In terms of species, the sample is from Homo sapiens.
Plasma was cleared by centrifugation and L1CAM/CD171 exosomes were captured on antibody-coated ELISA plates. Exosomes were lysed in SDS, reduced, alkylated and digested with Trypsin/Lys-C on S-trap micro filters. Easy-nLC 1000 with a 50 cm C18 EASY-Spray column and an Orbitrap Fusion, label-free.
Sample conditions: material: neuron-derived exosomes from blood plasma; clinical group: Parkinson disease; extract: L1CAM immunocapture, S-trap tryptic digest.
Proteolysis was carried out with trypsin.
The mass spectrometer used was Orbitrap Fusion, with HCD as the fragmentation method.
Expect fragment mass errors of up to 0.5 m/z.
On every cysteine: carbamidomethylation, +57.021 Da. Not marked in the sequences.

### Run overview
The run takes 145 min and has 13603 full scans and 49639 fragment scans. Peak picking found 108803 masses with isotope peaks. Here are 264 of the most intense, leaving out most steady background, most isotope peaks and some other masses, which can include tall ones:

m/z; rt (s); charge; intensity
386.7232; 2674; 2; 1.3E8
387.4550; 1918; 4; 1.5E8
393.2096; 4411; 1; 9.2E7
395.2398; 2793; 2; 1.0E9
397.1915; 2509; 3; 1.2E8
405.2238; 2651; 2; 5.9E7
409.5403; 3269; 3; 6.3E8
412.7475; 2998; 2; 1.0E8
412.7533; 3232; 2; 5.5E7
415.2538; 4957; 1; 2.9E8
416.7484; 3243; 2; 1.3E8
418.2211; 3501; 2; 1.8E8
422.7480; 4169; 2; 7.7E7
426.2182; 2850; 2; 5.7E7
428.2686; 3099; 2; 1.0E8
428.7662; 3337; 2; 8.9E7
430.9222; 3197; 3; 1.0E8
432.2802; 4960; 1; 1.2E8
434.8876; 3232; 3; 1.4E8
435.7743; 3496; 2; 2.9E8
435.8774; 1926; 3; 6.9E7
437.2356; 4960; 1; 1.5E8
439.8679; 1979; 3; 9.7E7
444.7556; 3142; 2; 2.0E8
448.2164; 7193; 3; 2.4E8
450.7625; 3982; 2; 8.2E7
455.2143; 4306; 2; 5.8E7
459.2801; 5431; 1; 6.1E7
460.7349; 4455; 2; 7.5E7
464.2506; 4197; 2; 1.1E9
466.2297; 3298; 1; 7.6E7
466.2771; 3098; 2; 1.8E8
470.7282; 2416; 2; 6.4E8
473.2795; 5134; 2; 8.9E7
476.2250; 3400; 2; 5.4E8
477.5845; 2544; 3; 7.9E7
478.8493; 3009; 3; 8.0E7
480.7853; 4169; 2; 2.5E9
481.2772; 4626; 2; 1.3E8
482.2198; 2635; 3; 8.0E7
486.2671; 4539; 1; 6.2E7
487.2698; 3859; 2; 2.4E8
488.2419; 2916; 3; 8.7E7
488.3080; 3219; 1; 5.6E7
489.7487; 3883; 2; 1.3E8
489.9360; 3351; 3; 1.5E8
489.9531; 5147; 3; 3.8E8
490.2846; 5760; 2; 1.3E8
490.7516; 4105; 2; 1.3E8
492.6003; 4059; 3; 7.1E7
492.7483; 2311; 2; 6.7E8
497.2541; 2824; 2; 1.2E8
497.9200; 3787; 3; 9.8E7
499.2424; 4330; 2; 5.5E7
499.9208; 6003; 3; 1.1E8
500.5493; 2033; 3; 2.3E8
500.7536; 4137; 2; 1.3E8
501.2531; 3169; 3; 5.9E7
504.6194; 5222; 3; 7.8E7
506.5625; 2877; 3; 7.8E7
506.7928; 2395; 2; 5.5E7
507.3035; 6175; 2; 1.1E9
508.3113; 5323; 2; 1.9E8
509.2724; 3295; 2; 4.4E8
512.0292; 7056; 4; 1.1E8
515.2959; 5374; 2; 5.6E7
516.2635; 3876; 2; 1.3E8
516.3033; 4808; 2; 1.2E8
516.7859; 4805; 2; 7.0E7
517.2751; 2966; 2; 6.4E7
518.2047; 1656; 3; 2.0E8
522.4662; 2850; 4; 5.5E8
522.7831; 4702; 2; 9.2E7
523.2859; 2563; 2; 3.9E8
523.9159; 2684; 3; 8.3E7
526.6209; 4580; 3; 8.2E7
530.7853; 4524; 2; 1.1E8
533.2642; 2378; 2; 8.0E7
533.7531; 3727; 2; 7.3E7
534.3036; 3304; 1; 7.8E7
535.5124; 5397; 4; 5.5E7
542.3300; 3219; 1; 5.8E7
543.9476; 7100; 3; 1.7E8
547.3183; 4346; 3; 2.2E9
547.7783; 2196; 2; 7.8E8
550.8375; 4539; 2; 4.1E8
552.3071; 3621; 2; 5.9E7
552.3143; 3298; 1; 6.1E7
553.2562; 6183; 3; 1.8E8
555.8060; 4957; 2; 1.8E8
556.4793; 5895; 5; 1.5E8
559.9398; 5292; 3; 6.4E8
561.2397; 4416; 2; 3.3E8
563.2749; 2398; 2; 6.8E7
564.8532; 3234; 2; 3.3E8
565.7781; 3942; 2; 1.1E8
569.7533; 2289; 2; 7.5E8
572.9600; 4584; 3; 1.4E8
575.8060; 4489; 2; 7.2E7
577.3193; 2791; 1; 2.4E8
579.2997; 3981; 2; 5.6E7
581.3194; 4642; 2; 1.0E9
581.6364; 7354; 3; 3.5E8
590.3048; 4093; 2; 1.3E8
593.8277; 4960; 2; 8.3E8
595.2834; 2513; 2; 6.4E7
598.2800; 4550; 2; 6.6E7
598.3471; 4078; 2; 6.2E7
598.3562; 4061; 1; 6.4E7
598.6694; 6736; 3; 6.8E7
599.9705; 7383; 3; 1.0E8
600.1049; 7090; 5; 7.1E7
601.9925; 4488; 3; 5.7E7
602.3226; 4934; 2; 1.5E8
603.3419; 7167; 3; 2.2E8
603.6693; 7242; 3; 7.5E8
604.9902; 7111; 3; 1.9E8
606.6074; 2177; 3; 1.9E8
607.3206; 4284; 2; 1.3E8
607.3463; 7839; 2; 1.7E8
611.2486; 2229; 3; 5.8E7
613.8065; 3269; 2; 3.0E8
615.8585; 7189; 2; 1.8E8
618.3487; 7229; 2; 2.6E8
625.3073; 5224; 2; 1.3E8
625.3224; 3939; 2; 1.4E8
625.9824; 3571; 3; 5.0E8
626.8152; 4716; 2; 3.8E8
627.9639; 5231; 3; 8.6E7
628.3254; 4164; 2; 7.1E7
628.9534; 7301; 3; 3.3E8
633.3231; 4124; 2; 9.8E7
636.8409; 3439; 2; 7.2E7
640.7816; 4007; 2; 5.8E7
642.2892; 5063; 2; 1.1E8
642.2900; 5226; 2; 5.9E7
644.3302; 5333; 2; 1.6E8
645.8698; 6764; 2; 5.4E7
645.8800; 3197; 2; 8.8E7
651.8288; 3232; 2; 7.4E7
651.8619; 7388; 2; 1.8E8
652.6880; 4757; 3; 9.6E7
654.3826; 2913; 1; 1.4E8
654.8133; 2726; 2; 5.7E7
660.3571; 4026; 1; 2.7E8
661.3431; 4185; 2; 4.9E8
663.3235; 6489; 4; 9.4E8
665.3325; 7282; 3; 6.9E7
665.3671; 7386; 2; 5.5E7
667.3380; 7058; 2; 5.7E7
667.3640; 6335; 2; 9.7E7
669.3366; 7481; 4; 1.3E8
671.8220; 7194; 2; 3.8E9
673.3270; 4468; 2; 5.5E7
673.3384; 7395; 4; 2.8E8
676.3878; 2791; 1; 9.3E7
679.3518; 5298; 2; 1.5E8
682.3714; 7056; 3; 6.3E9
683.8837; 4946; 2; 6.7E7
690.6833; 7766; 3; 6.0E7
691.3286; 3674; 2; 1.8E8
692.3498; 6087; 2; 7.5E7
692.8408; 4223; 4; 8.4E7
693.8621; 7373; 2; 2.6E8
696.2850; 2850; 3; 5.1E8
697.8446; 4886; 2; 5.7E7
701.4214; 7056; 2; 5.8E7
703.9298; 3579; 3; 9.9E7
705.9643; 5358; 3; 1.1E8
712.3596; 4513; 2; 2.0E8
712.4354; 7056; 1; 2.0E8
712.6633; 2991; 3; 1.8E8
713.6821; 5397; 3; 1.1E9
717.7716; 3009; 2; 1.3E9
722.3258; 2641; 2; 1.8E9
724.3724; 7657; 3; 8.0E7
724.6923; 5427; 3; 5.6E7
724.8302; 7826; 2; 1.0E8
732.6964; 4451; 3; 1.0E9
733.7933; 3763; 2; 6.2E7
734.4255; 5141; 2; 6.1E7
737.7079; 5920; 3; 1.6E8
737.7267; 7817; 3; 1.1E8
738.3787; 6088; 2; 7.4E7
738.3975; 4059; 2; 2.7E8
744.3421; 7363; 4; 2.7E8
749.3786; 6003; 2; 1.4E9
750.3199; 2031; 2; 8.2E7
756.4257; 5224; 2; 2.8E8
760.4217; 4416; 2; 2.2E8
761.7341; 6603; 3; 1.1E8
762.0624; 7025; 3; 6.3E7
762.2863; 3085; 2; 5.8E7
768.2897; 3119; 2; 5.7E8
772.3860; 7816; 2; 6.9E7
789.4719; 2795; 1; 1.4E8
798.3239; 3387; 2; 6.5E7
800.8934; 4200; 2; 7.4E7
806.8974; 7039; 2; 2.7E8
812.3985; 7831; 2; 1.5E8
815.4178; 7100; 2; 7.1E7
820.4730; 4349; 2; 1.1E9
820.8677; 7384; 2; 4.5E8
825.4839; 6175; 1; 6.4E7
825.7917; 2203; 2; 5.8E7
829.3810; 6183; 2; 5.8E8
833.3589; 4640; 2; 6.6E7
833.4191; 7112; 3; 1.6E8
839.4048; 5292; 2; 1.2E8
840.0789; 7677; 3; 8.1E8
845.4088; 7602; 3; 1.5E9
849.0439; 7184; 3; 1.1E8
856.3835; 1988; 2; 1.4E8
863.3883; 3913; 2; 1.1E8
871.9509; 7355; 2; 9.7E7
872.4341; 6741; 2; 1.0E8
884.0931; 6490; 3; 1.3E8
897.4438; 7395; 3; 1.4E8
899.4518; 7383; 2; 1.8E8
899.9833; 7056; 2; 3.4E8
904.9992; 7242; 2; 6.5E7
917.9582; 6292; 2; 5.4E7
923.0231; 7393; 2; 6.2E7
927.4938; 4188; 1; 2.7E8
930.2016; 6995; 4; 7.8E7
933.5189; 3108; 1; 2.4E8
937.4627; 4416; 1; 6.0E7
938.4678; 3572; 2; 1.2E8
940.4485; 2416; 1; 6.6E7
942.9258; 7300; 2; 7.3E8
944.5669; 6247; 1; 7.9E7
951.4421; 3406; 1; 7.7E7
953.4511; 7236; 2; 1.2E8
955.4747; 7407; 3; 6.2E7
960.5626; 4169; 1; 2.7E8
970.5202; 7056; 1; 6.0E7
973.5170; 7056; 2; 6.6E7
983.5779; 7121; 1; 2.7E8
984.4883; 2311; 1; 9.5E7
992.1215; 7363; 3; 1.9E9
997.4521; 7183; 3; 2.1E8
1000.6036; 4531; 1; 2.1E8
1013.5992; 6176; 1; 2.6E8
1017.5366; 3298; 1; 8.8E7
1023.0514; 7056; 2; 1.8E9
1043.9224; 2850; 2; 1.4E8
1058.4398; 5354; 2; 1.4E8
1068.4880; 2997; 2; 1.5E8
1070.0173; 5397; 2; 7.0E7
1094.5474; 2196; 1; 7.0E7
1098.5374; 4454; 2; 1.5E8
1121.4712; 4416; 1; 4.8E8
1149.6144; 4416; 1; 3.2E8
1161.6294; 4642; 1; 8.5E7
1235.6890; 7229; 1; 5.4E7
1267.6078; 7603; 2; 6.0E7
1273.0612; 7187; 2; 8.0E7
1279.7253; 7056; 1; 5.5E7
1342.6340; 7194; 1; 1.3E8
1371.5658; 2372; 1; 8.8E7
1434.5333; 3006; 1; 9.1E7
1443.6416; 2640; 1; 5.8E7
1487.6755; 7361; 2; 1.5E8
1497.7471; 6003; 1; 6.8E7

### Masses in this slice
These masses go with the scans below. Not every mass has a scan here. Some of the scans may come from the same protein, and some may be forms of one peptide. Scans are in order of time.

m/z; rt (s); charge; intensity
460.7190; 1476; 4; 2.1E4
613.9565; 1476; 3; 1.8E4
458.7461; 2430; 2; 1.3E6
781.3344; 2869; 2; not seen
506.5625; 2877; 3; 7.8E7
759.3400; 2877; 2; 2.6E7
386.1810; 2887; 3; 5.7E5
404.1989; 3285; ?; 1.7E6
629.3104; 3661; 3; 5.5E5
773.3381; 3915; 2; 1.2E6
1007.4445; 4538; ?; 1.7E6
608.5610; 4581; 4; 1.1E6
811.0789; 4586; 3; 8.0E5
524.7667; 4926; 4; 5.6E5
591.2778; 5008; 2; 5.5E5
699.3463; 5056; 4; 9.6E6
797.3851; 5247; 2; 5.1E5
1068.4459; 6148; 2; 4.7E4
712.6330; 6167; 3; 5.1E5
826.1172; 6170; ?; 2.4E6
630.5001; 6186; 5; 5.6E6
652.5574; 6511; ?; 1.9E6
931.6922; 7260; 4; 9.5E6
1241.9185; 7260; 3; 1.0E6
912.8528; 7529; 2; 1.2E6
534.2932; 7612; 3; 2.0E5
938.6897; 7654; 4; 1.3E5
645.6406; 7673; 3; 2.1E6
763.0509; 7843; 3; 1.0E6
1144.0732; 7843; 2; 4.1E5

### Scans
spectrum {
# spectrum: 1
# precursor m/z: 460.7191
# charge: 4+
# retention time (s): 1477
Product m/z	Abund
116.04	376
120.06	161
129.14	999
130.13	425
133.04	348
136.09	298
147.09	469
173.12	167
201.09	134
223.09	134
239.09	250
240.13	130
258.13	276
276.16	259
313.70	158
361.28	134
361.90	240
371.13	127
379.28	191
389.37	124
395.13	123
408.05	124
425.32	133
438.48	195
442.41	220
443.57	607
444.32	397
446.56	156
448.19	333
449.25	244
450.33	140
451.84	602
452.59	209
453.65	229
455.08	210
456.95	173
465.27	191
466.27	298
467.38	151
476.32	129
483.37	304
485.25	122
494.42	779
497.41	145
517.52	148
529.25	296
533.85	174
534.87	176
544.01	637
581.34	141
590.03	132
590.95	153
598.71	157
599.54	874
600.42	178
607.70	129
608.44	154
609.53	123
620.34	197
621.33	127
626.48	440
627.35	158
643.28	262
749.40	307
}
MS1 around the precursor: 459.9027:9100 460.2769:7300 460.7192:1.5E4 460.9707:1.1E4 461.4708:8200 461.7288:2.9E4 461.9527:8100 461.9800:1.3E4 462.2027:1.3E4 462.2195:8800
Ranking:
- KSYSCQVTHEGSTVEK (prob. 99%)
Explained peaks: 129.14 (y1-H2O+), 494.42 (y9++), 544.01 (y10++), 443.57 (y8++), 147.09 (y1+), 749.40 (y7+), 136.09 (imm Y), 466.27 (b4+), 258.13 (y2-H2O+), 276.16 (y2+), 620.34 (y6+), 379.28 (b3+), 313.70 (b5++), 476.32 (y4+)

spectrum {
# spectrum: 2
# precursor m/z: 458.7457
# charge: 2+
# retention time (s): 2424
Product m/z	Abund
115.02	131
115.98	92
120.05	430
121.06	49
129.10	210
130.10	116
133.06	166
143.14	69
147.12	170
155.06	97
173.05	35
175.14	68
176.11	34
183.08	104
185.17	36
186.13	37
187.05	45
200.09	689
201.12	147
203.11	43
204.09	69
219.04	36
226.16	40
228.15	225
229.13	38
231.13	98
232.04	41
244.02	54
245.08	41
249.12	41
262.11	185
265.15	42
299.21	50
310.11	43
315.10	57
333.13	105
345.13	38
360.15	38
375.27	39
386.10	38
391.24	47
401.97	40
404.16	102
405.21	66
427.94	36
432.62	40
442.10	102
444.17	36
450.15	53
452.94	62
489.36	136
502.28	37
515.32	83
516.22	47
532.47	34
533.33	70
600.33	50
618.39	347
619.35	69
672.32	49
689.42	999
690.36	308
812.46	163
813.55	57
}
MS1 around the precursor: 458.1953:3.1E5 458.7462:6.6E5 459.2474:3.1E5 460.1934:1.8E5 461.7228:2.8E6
Ranking:
- NLAENISR (prob. 98%)
Explained peaks: 689.42 (y6+), 200.09 (a2+), 618.39 (y5+), 690.36 (y6+ isotope), 228.15 (b2+), 262.11 (y2+), 489.36 (y4+), 619.35 (y5+ isotope), 175.14 (y1+), 600.33 (y5-H2O+), 299.21 (b3+), 375.27 (y3+)

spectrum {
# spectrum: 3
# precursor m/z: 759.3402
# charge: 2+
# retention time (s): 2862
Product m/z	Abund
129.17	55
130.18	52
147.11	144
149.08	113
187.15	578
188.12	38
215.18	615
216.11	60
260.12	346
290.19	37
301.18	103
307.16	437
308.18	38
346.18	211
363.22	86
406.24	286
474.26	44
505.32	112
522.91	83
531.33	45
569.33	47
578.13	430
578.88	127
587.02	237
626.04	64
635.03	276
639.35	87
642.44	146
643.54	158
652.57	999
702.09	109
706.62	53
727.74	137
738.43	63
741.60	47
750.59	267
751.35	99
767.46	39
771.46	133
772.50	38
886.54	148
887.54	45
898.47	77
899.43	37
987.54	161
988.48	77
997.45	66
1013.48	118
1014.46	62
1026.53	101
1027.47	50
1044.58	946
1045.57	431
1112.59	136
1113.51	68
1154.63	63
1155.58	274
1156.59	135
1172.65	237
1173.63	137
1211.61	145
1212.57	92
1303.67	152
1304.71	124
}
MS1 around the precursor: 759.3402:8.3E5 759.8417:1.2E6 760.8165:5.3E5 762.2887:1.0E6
Ranking:
- DVMQGTDEHVVCK (prob. 99%)
Explained peaks: 652.57 (y11++), 1044.58 (y9+), 215.18 (b2+), 187.15 (a2+), 307.16 (y2+), 1045.57 (y9+ isotope), 406.24 (y3+), 1155.58 (y10-NH3+), 750.59 (parent-H2O++), 1172.65 (y10+), 587.02 (y10++), 346.18 (b3+), 987.54 (y8+), 643.54 (y11-H2O++), 1303.67 (y11+), 886.54 (y7+), 642.44 (y5+), 1211.61 (b11+), 147.11 (y1+), 1173.63 (y10+ isotope), 1112.59 (b10+), 1156.59 (y10-NH3+ isotope), 771.46 (y6+), 1304.71 (y11+ isotope), 1013.48 (b9+), 505.32 (y4+), 702.09 (y12++), 1026.53 (y9-H2O+), 1212.57 (b11+ isotope), 522.91 (y9++), 988.48 (y8+ isotope), 1113.51 (b10+ isotope), 1154.63 (y10-H2O+), 1014.46 (b9+ isotope), 129.17 (y1-H2O+), 887.54 (y7+ isotope), 531.33 (b5+), 474.26 (b4+), 772.50 (y6+ isotope), 290.19 (y2-NH3+)

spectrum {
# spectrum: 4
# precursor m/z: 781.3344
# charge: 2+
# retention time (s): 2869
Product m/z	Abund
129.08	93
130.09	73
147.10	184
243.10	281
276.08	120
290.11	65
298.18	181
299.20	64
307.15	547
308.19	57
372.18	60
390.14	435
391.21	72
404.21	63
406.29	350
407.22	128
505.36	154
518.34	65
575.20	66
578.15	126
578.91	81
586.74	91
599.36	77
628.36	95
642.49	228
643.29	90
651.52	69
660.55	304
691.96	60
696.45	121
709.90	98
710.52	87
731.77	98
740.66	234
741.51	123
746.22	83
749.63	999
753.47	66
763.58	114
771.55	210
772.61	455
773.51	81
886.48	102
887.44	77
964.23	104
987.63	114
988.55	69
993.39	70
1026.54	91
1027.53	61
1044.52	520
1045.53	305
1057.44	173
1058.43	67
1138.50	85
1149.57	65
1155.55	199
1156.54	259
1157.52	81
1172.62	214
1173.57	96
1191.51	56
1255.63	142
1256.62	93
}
Compared with scan 3, the neutral mass is about 43.99 Da heavier. Recurring here: scan 3's y3+, y4+, y5+, y6+, y7+, y8+, y9+ and y10+. Moved by the same mass: scan 3's b3+ to 390.14, b4+ to 518.34, b5+ to 575.20, b9+ to 1057.44, b10+ to 1156.54.
Ranking:
- [Formyl]-DVM[Oxidation]QGTDEHVVCK (prob. 90%)
Explained peaks: 307.15 (y2+), 1044.52 (y9+), 772.61 (parent-H2O++), 390.14 (b3+), 406.29 (y3+), 1045.53 (y9+ isotope), 660.55 (y11++), 243.10 (b2+), 1156.54 (b10+), 642.49 (y5+), 1172.62 (y10+), 771.55 (y6+), 1155.55 (y10-NH3+), 147.10 (y1+), 1057.44 (b9+), 505.36 (y4+), 1255.63 (b11+), 407.22 (y3+ isotope), 987.63 (y8+), 886.48 (y7+), 709.90 (y12++), 1173.57 (y10+ isotope), 628.36 (b11++), 1256.62 (b11+ isotope), 129.08 (y1-H2O+), 1026.54 (y9-H2O+), 643.29 (y5+ isotope), 1138.50 (b10-H2O+), 1157.52 (b10+ isotope), 391.21 (b3+ isotope), 988.55 (y8+ isotope), 651.52 (y11-H2O++), 1058.43 (b9+ isotope), 575.20 (b5+), 753.47 (y6-H2O+), 518.34 (b4+), 290.11 (y2-NH3+), 372.18 (b3-H2O+)

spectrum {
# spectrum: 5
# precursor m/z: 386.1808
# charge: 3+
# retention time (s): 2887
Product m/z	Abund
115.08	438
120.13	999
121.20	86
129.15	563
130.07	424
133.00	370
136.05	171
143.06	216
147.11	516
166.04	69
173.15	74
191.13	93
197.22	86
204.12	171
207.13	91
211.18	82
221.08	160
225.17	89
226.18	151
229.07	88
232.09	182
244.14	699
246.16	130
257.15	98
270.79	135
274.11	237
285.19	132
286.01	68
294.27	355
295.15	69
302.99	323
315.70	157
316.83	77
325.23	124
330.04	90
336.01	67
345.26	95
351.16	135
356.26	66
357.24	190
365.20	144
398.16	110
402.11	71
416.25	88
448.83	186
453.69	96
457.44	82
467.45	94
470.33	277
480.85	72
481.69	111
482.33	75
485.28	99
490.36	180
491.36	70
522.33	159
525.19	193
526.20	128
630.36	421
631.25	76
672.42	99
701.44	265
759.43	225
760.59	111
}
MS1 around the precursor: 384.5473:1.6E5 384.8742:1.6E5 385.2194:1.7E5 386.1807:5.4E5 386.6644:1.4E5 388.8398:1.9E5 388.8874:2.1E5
Ranking:
- LM[Oxidation]HSFCAFK (prob. 99%)
Explained peaks: 120.13 (imm F), 129.15 (y1-H2O+), 147.11 (y1+), 294.27 (y2+), 759.43 (y6+), 525.19 (y4+), 448.83 (y7++), 522.33 (y8++), 365.20 (y3+), 760.59 (y6+ isotope), 398.16 (b3+), 672.42 (y5+), 485.28 (b4+)

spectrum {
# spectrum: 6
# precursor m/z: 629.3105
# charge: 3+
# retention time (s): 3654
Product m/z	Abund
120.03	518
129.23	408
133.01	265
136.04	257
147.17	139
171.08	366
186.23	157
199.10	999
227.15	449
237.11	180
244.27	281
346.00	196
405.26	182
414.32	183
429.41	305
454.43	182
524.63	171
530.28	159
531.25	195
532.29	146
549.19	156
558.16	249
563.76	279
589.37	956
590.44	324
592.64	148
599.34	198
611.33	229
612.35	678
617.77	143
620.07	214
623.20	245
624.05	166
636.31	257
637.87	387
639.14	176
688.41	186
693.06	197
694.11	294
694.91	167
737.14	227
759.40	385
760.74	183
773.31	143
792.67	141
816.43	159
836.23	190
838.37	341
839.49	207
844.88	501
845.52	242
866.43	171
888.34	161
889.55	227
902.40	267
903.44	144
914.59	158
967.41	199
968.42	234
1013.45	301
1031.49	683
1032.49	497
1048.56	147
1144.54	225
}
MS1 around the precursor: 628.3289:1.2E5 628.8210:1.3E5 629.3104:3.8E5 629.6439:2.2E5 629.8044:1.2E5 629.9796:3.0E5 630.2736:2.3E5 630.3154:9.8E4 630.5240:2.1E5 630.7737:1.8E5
Ranking:
- [Formyl]-AVGDKLPECEAVCGKPK (prob. 75%)
- something else (prob. 25%)
Explained peaks: 199.10 (b2+), 589.37 (y5+), 612.35 (b6+), 844.88 (y15++), 227.15 (y2-NH3+), 637.87 (y11++), 759.40 (y7+), 171.08 (a2+), 838.37 (b8+), 590.44 (y5+ isotope), 429.41 (y4+), 244.27 (y2+), 839.49 (b8+ isotope), 688.41 (y6+), 524.63 (y9++), 888.34 (y8+), 1048.56 (y9+), 147.17 (y1+)

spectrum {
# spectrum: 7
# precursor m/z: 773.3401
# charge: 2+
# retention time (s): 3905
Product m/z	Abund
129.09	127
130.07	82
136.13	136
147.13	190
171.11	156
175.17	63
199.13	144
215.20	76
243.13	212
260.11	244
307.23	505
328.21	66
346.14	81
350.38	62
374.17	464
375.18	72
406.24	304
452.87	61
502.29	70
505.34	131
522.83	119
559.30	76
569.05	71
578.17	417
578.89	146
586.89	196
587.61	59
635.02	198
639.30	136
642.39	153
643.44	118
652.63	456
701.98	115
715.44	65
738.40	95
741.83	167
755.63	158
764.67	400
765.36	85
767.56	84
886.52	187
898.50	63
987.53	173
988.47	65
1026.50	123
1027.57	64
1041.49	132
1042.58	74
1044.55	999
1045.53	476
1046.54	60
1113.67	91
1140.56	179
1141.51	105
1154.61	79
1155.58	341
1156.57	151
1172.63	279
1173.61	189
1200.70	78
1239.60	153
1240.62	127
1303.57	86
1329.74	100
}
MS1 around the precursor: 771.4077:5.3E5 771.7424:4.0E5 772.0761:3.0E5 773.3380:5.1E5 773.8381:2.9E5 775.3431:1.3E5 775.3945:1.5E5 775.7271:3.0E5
Relative to scan 4, this peptide measures about 15.99 Da lighter. The peaks in common include scan 4's y2+, y3+, y4+, y5+, y7+, y8+, y9+ and y10+. Moved by the same mass: scan 4's b3+ to 374.17, b4+ to 502.29, b5+ to 559.30, b9+ to 1041.49, b10+ to 1140.56.
Ranking:
- [Formyl]-DVMQGTDEHVVCK (prob. 85%)
- something else (prob. 15%)
Explained peaks: 1044.55 (y9+), 307.23 (y2+), 1045.53 (y9+ isotope), 374.17 (b3+), 652.63 (y11++), 764.67 (parent-H2O++), 1155.58 (y10-NH3+), 406.24 (y3+), 1172.63 (y10+), 243.13 (b2+), 586.89 (y10++), 147.13 (y1+), 1173.61 (y10+ isotope), 886.52 (y7+), 1140.56 (b10+), 987.53 (y8+), 642.39 (y5+), 1239.60 (b11+), 1156.57 (y10-NH3+ isotope), 1041.49 (b9+), 505.34 (y4+), 129.09 (y1-H2O+), 1240.62 (b11+ isotope), 1026.50 (y9-H2O+), 522.83 (y9++), 701.98 (y12++), 1141.51 (b10+ isotope), 1303.57 (y11+), 346.14 (a3+), 1154.61 (y10-H2O+), 215.20 (a2+), 559.30 (b5+), 1042.58 (b9+ isotope), 375.18 (b3+ isotope), 502.29 (b4+), 988.47 (y8+ isotope)

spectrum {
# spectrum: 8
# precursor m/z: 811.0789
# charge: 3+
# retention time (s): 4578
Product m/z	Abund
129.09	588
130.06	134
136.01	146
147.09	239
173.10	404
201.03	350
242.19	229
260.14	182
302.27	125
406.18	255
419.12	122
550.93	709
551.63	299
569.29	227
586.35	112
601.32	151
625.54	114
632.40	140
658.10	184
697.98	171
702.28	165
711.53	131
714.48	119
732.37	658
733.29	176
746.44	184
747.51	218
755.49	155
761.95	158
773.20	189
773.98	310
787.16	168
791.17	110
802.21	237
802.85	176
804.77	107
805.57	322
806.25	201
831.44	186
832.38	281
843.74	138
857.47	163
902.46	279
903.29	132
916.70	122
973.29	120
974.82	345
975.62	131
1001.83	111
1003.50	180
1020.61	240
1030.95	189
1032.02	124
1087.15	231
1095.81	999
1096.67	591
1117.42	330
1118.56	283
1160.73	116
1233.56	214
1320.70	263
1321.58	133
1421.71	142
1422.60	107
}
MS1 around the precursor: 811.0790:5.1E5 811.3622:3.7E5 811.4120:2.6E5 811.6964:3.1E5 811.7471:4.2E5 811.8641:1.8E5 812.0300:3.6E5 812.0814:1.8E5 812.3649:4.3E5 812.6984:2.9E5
Ranking:
- IKEVTERAEEEEEINAELTAK (prob. 90%)
Explained peaks: 1095.81 (y19++), 129.09 (y1-H2O+), 201.03 (y2-NH3+), 1117.42 (y10+), 1118.56 (y10+ isotope), 147.09 (y1+), 242.19 (b2+), 1030.95 (y18++), 658.10 (b11++), 746.44 (y7+), 787.16 (b13++), 632.40 (y6+), 843.74 (b14++)

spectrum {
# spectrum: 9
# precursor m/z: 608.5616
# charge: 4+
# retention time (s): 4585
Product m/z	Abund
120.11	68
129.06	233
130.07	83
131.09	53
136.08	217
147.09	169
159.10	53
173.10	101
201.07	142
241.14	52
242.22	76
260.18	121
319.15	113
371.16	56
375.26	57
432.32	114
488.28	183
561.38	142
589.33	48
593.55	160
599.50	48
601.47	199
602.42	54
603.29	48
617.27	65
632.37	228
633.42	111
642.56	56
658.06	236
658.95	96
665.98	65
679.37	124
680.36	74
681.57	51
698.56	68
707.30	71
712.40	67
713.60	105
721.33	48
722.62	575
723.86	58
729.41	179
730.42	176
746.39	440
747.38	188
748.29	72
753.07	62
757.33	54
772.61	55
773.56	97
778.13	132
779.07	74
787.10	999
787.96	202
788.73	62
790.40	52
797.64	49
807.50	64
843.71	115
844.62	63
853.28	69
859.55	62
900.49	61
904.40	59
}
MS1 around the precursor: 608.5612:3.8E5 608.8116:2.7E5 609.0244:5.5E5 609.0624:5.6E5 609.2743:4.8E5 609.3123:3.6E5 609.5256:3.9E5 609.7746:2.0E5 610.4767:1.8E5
Same neutral mass as scan 8, at another charge and at about the same time. Recurring here: scan 8's b2+, b11++, b13++, b14++, y1+, y6+ and y7+.
Ranking:
- IKEVTERAEEEEEINAELTAK (prob. 99%)
Explained peaks: 787.10 (b13++), 722.62 (b12++), 746.39 (y7+), 658.06 (b11++), 129.06 (y1-H2O+), 632.37 (y6+), 747.38 (y7+ isotope), 729.41 (y7-NH3+), 147.09 (y1+), 593.55 (b10++), 201.07 (y2-NH3+), 561.38 (y5+), 679.37 (y12-H2O++), 843.71 (b14++), 432.32 (y4+), 319.15 (y3+), 633.42 (y6+ isotope), 773.56 (y20+++), 242.22 (b2+), 753.07 (y13++), 859.55 (y8+), 900.49 (b15++), 371.16 (b3+)

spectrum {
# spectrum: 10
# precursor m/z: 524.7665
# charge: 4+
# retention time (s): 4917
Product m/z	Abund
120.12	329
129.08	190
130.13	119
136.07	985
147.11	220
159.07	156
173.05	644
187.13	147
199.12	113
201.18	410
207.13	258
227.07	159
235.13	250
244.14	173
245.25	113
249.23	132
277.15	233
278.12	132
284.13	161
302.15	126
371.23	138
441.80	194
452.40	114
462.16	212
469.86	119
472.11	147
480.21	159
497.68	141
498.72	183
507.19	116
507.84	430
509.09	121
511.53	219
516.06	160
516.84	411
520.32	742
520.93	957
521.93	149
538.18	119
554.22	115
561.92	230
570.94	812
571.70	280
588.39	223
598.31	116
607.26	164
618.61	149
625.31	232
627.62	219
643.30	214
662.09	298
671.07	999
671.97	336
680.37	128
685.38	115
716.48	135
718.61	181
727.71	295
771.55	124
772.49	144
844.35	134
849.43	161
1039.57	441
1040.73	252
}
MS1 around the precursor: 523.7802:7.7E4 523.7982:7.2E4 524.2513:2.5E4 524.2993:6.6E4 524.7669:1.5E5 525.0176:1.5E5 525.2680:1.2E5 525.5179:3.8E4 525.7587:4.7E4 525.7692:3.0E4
Ranking:
- YAASSYLSLTPEQWKSHK (prob. 99%)
Explained peaks: 671.07 (y11++), 136.07 (imm Y), 570.94 (y9++), 1039.57 (y8+), 727.71 (y12++), 207.13 (a2+), 1040.73 (y8+ isotope), 235.13 (b2+), 625.31 (b6-H2O+), 147.11 (y1+), 627.62 (y10++), 643.30 (b6+), 462.16 (b5-H2O+), 129.08 (y1-H2O+), 284.13 (y2+), 480.21 (b5+), 159.07 (imm W), 371.23 (y3+), 469.86 (b9-H2O++), 685.38 (y5+)

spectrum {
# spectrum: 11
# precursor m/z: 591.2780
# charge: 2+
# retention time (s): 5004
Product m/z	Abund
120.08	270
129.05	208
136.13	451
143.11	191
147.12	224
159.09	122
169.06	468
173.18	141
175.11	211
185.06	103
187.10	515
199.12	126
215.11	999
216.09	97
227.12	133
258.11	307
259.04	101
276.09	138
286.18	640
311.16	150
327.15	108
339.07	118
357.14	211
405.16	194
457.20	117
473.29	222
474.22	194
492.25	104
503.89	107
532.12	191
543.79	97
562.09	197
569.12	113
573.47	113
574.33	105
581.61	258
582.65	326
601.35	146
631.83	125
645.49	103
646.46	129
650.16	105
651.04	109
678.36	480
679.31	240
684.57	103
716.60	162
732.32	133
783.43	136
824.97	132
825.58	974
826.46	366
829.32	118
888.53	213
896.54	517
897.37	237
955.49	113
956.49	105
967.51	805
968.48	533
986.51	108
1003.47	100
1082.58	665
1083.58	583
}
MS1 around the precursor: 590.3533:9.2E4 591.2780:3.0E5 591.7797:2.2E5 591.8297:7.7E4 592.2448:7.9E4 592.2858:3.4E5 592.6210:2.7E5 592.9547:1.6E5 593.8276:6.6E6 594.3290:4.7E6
Ranking:
- VDAAFSWEEK (prob. 99%)
Explained peaks: 215.11 (b2+), 825.58 (y6+), 967.51 (y8+), 1082.58 (y9+), 286.18 (b3+), 968.48 (y8+ isotope), 896.54 (y7+), 187.10 (a2+), 678.36 (y5+), 826.46 (y6+ isotope), 582.65 (parent-H2O++), 258.11 (a3+), 120.08 (imm F), 679.31 (y5+ isotope), 897.37 (y7+ isotope), 147.12 (y1+), 888.53 (b8-H2O+), 357.14 (b4+), 405.16 (y3+), 276.09 (y2+), 159.09 (imm W)

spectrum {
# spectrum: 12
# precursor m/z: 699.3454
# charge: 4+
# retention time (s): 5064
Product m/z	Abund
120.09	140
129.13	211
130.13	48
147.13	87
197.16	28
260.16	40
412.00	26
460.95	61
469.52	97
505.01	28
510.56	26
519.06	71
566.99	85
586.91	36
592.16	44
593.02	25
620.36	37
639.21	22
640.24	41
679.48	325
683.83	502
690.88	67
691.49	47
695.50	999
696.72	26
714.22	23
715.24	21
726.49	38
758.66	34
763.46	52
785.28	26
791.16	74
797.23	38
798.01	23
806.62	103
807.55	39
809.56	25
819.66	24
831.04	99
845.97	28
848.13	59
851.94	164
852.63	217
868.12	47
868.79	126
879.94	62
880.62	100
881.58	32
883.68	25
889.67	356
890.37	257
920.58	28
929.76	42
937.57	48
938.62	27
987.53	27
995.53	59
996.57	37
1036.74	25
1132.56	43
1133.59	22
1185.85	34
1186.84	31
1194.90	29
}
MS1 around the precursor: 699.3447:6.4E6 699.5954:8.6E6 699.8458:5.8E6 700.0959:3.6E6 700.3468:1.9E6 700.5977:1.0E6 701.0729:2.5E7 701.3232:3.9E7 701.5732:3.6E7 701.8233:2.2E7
Ranking: unassigned

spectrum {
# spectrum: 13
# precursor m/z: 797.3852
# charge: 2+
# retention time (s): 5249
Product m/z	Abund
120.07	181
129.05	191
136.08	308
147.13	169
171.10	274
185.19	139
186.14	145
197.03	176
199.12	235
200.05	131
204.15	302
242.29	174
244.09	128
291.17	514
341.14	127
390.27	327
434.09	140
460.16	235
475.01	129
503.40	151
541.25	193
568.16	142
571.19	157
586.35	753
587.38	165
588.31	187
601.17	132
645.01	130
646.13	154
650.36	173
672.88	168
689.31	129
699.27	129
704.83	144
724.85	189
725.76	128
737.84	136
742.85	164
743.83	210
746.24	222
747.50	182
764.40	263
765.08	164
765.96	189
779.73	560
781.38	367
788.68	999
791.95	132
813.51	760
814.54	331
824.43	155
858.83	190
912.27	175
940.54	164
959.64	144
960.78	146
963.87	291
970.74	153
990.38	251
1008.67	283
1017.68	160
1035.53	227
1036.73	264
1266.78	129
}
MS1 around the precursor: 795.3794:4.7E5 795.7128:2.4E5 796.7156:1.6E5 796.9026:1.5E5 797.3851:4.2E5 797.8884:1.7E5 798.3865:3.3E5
Ranking:
- ENKDVLNFTCEPK (prob. 85%)
- something else (prob. 15%)
Explained peaks: 788.68 (parent-H2O++), 813.51 (b7+), 586.35 (b5+), 781.38 (y6+), 814.54 (b7+ isotope), 1008.67 (y8+), 764.40 (y6-NH3+), 120.07 (imm F), 147.13 (y1+), 587.38 (b5+ isotope), 699.27 (b6+), 244.09 (b2+ or y2+)

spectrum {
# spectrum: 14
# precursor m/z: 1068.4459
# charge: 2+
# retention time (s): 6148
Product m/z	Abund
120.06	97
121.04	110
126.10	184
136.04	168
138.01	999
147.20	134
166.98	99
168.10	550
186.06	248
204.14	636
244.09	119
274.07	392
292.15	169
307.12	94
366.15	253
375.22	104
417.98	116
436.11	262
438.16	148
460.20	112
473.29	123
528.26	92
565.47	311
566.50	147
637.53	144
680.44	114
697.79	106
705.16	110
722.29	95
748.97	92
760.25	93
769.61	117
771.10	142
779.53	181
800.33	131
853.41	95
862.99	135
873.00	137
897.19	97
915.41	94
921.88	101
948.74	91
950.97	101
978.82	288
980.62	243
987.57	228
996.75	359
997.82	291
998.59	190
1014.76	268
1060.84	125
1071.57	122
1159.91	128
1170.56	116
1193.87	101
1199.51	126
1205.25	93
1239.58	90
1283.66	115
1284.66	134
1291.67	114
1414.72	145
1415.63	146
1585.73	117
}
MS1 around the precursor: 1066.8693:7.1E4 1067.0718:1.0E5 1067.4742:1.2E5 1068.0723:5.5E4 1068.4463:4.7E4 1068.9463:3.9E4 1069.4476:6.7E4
Ranking:
- YGGCLGNMNNFETLEECK (prob. 99%)
Explained peaks: 565.47 (y4+), 436.11 (y3+), 779.53 (y6+), 438.16 (b4+), 566.50 (y4+ isotope), 1415.63 (y11+ isotope), 1414.72 (y11+), 147.20 (y1+), 1585.73 (y13+), 1283.66 (y10+), 120.06 (imm F), 853.41 (b8+), 722.29 (b7+), 307.12 (y2+)

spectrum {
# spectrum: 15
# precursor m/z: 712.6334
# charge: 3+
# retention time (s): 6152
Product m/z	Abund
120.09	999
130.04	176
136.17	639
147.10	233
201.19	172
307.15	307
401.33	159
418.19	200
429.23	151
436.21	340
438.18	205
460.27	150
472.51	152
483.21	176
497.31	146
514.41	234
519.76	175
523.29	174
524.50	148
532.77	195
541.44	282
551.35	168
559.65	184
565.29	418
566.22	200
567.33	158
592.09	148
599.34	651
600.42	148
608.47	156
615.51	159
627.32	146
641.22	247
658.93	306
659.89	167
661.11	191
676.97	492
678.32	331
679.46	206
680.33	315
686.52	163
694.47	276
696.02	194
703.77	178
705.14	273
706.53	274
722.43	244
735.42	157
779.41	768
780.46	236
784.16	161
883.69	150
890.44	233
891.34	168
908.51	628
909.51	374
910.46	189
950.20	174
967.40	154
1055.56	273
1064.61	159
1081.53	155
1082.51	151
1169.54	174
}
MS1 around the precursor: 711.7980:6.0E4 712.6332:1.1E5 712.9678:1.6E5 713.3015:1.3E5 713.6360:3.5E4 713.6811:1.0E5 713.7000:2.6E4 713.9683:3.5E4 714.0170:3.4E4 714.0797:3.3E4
Same neutral mass as scan 14, at another charge and at about the same time. Recurring here: scan 14's b4+, b7+, y1+, y2+, y3+, y4+ and y6+.
Ranking:
- YGGCLGNMNNFETLEECK (prob. 99%)
Explained peaks: 120.09 (imm F), 779.41 (y6+), 136.17 (imm Y), 908.51 (y7+), 565.29 (y4+), 909.51 (y7+ isotope), 436.21 (y3+), 678.32 (y5+), 307.15 (y2+), 541.44 (b10++), 1055.56 (y8+), 722.43 (b7+), 780.46 (y6+ isotope), 890.44 (y7-H2O+), 147.10 (y1+), 438.18 (b4+), 418.19 (y3-H2O+), 566.22 (y4+ isotope), 1169.54 (y9+), 523.29 (a5+), 891.34 (y7-H2O+ isotope), 551.35 (b5+), 1081.53 (b10+), 967.40 (b9+)

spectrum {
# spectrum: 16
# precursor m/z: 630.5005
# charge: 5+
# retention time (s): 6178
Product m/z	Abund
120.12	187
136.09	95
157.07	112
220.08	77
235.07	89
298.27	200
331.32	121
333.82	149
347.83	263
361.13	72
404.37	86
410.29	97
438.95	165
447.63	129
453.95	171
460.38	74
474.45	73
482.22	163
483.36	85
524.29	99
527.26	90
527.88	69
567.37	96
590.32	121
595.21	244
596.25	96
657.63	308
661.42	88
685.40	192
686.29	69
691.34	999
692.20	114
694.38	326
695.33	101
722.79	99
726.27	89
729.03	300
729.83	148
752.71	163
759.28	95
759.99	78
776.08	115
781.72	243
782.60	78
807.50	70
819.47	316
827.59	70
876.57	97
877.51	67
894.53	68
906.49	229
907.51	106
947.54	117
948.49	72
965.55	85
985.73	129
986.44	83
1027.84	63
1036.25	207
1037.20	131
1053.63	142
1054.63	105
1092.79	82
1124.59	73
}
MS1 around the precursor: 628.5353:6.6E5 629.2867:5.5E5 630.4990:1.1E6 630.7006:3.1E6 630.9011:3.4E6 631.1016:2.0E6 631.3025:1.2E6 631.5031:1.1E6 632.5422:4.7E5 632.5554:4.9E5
Ranking:
- CSPHLVLSALTSDNHGATYAFSGTHYWR (prob. 99%)
Explained peaks: 691.34 (b13++ or y18+++), 694.38 (b6+), 819.47 (y6+), 657.63 (y17+++), 729.03 (y19+++), 347.83 (b6++), 595.21 (b5+), 781.72 (y21+++), 906.49 (y7+), 1036.25 (y18++), 298.27 (b5++), 120.12 (imm F), 453.95 (y7++), 482.22 (b4+), 752.71 (y20+++), 1053.63 (y8+), 985.73 (y17++), 590.32 (b11++ or y15+++), 331.32 (y4++), 947.54 (b9-H2O+), 907.51 (y7+ isotope), 1054.63 (y8+ isotope), 695.33 (b6+ isotope), 524.29 (y3+), 410.29 (y6++), 596.25 (b5+ isotope), 136.09 (imm Y), 527.26 (y8++), 661.42 (y4+), 404.37 (b7++), 965.55 (b9+), 1092.79 (y19++), 220.08 (a2+), 1124.59 (y9+), 948.49 (b9-H2O+ isotope), 361.13 (y2+), 827.59 (y14++), 807.50 (b7+), 894.53 (b8+)

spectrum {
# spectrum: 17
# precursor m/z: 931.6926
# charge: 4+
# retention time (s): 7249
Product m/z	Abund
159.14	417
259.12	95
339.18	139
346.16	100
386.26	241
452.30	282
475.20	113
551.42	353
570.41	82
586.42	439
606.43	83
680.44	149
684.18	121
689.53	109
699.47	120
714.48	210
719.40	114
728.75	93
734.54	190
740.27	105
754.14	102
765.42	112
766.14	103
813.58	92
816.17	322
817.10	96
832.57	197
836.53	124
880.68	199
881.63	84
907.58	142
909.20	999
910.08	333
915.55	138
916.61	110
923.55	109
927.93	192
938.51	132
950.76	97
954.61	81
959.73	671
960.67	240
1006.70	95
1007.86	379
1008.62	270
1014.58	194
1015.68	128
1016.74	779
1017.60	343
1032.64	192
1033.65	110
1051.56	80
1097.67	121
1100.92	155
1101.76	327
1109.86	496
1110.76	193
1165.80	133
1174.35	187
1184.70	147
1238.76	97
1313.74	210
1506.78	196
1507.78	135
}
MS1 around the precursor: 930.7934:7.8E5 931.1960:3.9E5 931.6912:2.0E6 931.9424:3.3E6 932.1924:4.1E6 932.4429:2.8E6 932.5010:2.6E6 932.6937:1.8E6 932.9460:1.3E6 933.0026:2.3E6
Ranking:
- YFAHSILTVSEEEWNTGETYTCVVAHEALPNR (prob. 99%)
Explained peaks: 909.20 (y16++), 1016.74 (y18++), 959.73 (y17++), 1109.86 (y19++), 159.14 (imm W), 816.17 (y14++), 386.26 (y3+), 880.68 (y15++), 832.57 (b7+), 1506.78 (b13+), 1014.58 (b9-H2O+), 1032.64 (b9+), 1174.35 (y20++), 907.58 (y8+), 915.55 (b8-H2O+), 1507.78 (b13+ isotope), 1015.68 (b9-H2O+ isotope), 836.53 (y7+), 684.18 (y12++), 699.47 (y6+), 719.40 (b6+), 765.42 (y13++), 1033.65 (b9+ isotope), 689.53 (b12++), 740.27 (y19+++), 754.14 (b13++), 1238.76 (y21++), 1006.70 (y9+), 606.43 (b5+ or y16+++), 570.41 (y5+), 954.61 (b16++)

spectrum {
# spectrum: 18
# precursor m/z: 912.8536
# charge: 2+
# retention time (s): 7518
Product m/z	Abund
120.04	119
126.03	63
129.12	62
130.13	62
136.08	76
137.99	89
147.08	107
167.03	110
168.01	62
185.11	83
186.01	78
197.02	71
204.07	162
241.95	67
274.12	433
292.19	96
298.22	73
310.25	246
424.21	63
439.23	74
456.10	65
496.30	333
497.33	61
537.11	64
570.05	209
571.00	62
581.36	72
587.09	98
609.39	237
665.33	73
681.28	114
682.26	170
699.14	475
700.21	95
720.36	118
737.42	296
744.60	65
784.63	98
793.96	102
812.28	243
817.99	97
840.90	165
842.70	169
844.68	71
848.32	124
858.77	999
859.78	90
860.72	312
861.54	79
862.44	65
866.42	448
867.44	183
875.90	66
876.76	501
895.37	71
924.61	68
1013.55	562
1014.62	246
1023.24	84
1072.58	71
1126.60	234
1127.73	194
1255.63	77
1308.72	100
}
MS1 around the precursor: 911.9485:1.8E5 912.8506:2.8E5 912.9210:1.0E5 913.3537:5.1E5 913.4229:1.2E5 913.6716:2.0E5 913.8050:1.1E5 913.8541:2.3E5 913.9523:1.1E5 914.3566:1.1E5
Ranking:
- HCEDYVCSYNYEGK with an M+1 precursor (prob. 45%)
- something else (prob. 55%)
Explained peaks: 699.14 (y11++), 496.30 (y4+), 860.72 (y7+), 204.07 (y2+), 147.08 (y1+), 861.54 (y7+ isotope), 136.08 (imm Y), 298.22 (b2+), 130.13 (y1-NH3+), 129.12 (y1-H2O+), 497.33 (y4+ isotope)

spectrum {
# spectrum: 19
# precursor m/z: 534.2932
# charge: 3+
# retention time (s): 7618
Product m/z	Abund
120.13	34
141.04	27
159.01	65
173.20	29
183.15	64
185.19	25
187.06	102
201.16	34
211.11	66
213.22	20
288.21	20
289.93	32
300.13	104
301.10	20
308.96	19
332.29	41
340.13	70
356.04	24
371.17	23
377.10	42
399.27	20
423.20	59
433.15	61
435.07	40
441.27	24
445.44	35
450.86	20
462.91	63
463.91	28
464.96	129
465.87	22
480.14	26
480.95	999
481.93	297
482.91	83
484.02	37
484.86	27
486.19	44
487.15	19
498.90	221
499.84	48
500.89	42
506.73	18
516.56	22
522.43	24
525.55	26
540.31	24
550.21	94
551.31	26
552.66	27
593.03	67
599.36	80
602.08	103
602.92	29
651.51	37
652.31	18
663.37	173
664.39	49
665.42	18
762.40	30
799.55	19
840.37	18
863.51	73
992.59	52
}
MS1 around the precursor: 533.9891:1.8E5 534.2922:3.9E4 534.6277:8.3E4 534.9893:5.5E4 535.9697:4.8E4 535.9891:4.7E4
Ranking:
- GQ[Deamidated]LVPLETVLDM[Oxidation]LR (prob. 98%)
Explained peaks: 663.37 (y5+), 300.13 (b3+), 602.08 (y10++), 187.06 (b2+), 550.21 (y4+), 863.51 (y7+), 159.01 (a2+), 992.59 (y8+), 664.39 (y5+ isotope), 651.51 (y11++), 762.40 (y6+), 551.31 (y4+ isotope), 288.21 (y2+), 399.27 (b4+)

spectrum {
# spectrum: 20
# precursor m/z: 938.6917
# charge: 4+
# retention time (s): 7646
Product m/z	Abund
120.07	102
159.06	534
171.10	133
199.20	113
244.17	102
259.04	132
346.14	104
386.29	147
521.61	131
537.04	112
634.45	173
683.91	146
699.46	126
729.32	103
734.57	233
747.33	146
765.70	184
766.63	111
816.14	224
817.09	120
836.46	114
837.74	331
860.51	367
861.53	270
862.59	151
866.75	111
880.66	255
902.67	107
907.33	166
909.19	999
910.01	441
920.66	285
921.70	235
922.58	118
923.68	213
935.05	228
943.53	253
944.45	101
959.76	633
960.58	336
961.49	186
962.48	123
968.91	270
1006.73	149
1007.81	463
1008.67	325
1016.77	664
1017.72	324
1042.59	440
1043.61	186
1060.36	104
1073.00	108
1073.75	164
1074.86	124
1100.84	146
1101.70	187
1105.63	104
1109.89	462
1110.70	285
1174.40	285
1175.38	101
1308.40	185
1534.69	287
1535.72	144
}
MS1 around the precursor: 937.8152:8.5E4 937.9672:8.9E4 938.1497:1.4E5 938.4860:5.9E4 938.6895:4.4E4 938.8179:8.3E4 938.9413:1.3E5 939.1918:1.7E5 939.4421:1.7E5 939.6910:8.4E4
Ranking:
- YFAHS[Formyl]ILTVSEEEWNTGETYTCVVAHEALPNR (prob. 45%)
- [Formyl]-YFAHSILTVSEEEWNTGETYTCVVAHEALPNR (prob. 15%)
- something else (prob. 40%)
Explained peaks (first sequence): 909.19 (y16++), 1016.77 (y18++), 959.76 (y17++), 159.06 (imm W), 1109.89 (y19++), 1042.59 (b9-H2O+), 860.51 (b7+), 1534.69 (b13+), 1174.40 (y20++), 968.91 (b16++), 880.66 (y15++), 943.53 (b8-H2O+), 816.14 (y14++), 1043.61 (b9-H2O+ isotope), 765.70 (y13++), 907.33 (y8+), 1006.73 (y9+), 386.29 (y3+), 683.91 (y12++), 747.33 (b6+), 1535.72 (b13+ isotope), 699.46 (y6+), 836.46 (y7+), 1105.63 (y10+), 1060.36 (b9+), 729.32 (b6-H2O+), 120.07 (imm F), 944.45 (b8-H2O+ isotope)

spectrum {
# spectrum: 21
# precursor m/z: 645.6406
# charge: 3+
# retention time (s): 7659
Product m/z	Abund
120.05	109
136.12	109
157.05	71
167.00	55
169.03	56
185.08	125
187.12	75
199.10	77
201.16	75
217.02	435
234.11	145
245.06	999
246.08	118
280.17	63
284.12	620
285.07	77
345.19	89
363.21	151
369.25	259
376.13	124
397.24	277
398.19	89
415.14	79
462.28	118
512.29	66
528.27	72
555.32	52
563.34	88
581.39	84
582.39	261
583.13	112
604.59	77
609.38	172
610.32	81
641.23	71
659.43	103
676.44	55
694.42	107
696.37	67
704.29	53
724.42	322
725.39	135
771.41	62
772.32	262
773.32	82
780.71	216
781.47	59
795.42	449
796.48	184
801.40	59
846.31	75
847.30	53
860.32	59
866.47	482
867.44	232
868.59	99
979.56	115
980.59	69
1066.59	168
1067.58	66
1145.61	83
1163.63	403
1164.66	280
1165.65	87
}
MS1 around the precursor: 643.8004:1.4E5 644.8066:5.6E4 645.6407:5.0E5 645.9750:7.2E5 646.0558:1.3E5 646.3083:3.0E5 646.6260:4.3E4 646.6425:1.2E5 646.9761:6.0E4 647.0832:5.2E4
Ranking:
- [Gln->pyro-Glu]-QGDGFRALAGLAFCDPEK (prob. 60%)
- something else (prob. 40%)
Explained peaks: 245.06 (y4++ or b5++), 284.12 (b3+), 866.47 (y7+), 795.42 (y6+), 724.42 (y13++ or b14++), 867.44 (y7+ isotope), 796.48 (y6+ isotope), 979.56 (y8+), 120.05 (imm F), 187.12 (y3++), 980.59 (y8+ isotope), 169.03 (b2+)

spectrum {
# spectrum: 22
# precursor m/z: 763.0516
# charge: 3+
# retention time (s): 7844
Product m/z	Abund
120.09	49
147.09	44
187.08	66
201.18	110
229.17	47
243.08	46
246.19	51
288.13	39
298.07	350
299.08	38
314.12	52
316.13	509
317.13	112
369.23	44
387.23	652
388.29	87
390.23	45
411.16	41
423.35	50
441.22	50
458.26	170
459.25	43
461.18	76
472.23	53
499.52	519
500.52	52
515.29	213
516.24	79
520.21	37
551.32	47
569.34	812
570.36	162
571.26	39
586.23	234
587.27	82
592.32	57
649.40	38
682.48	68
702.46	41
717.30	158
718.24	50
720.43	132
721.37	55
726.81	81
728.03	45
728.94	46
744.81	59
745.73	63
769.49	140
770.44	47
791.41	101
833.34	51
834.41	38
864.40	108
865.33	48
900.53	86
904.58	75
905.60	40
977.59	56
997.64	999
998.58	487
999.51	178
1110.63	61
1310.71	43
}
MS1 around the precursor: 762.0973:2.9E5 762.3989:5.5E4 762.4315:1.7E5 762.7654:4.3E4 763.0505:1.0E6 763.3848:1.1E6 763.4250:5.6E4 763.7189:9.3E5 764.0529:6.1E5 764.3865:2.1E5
Ranking:
- [Formyl]-GTEAAGAMFLEAIPMSIPPEVK (prob. 90%)
Explained peaks: 997.64 (y9+), 569.34 (y5+), 387.23 (b4+), 499.52 (y9++), 316.13 (b3+), 998.58 (y9+ isotope), 298.07 (b3-H2O+), 586.23 (b7+), 515.29 (b6+), 458.26 (b5+), 570.36 (y5+ isotope), 717.30 (b8+), 769.49 (y7+), 864.40 (b9+), 388.29 (b4+ isotope), 900.53 (y8+), 587.27 (b7+ isotope), 516.24 (b6+ isotope), 682.48 (y6+), 187.08 (b2+), 1110.63 (y10+), 472.23 (y4+), 246.19 (y2+), 718.24 (b8+ isotope), 120.09 (imm F), 865.33 (b9+ isotope), 770.44 (y7+ isotope), 551.32 (y5-H2O+), 229.17 (y2-NH3+), 369.23 (b4-H2O+), 147.09 (y1+), 1310.71 (y12+), 459.25 (b5+ isotope), 288.13 (a3+)

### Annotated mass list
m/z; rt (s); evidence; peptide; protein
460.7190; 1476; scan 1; KSYSCQVTHEGSTVEK; IGLC3
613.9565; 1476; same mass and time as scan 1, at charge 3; KSYSCQVTHEGSTVEK; IGLC3
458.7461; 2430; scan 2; NLAENISR; PYGM (or a close relative)
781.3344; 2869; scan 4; [Formyl]-DVM[Oxidation]QGTDEHVVCK; IGHM
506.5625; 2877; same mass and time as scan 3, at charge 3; DVMQGTDEHVVCK; IGHM
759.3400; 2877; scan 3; DVMQGTDEHVVCK; IGHM
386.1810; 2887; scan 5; LM[Oxidation]HSFCAFK; TFPI
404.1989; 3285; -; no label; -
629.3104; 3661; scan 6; [Formyl]-AVGDKLPECEAVCGKPK (uncertain); HP (or a close relative), if the peptide is right
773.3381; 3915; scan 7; [Formyl]-DVMQGTDEHVVCK; IGHM
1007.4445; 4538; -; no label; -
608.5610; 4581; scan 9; IKEVTERAEEEEEINAELTAK; MYH8
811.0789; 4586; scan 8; IKEVTERAEEEEEINAELTAK; MYH8
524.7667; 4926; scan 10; YAASSYLSLTPEQWKSHK; IGLC3
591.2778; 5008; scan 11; VDAAFSWEEK; HPX
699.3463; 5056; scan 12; no label; -
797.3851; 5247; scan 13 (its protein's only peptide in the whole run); ENKDVLNFTCEPK; PSG1 (or a close relative) (rests on one peptide)
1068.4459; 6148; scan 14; YGGCLGNMNNFETLEECK; TFPI
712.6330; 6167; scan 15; YGGCLGNMNNFETLEECK; TFPI
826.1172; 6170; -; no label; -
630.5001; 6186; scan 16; CSPHLVLSALTSDNHGATYAFSGTHYWR; HPX
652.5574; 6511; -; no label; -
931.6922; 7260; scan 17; YFAHSILTVSEEEWNTGETYTCVVAHEALPNR; IGHM
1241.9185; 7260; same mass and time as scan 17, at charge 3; YFAHSILTVSEEEWNTGETYTCVVAHEALPNR; IGHM
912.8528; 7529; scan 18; HCEDYVCSYNYEGK with an M+1 precursor (only a guess); DSC1, a contaminant, if the peptide is right
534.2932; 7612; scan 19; GQ[Deamidated]LVPLETVLDM[Oxidation]LR; AK1
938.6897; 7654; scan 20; YFAHS[Formyl]ILTVSEEEWNTGETYTCVVAHEALPNR (only a guess); IGHM, if the peptide is right
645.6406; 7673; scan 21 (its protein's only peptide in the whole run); [Gln->pyro-Glu]-QGDGFRALAGLAFCDPEK (uncertain); URGCP, if the peptide is right (rests on one peptide)
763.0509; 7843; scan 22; [Formyl]-GTEAAGAMFLEAIPMSIPPEVK; SERPINA1
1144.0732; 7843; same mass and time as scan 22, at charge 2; [Formyl]-GTEAAGAMFLEAIPMSIPPEVK; SERPINA1

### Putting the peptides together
- Scans 1 and 10: 2 peptides of Immunoglobulin lambda constant 3 (IGLC3, P0DOY3). These scans cover residues 66-98 of its 106 residues.
- Scans 3, 4, 7 and 17: 2 peptides of Immunoglobulin heavy constant mu (IGHM, P01871). These scans cover residues 77-89 and 392-423 of its 474 residues. Scan 20 may belong here too.
- Scans 5, 14 and 15: 2 peptides of Tissue factor pathway inhibitor (TFPI, P10646). These scans cover residues 49-57 and 155-172 of its 304 residues.
- Scans 11 and 16: 2 peptides of Hemopexin (HPX, P02790). These scans cover residues 257-284 and 308-317 of its 462 residues.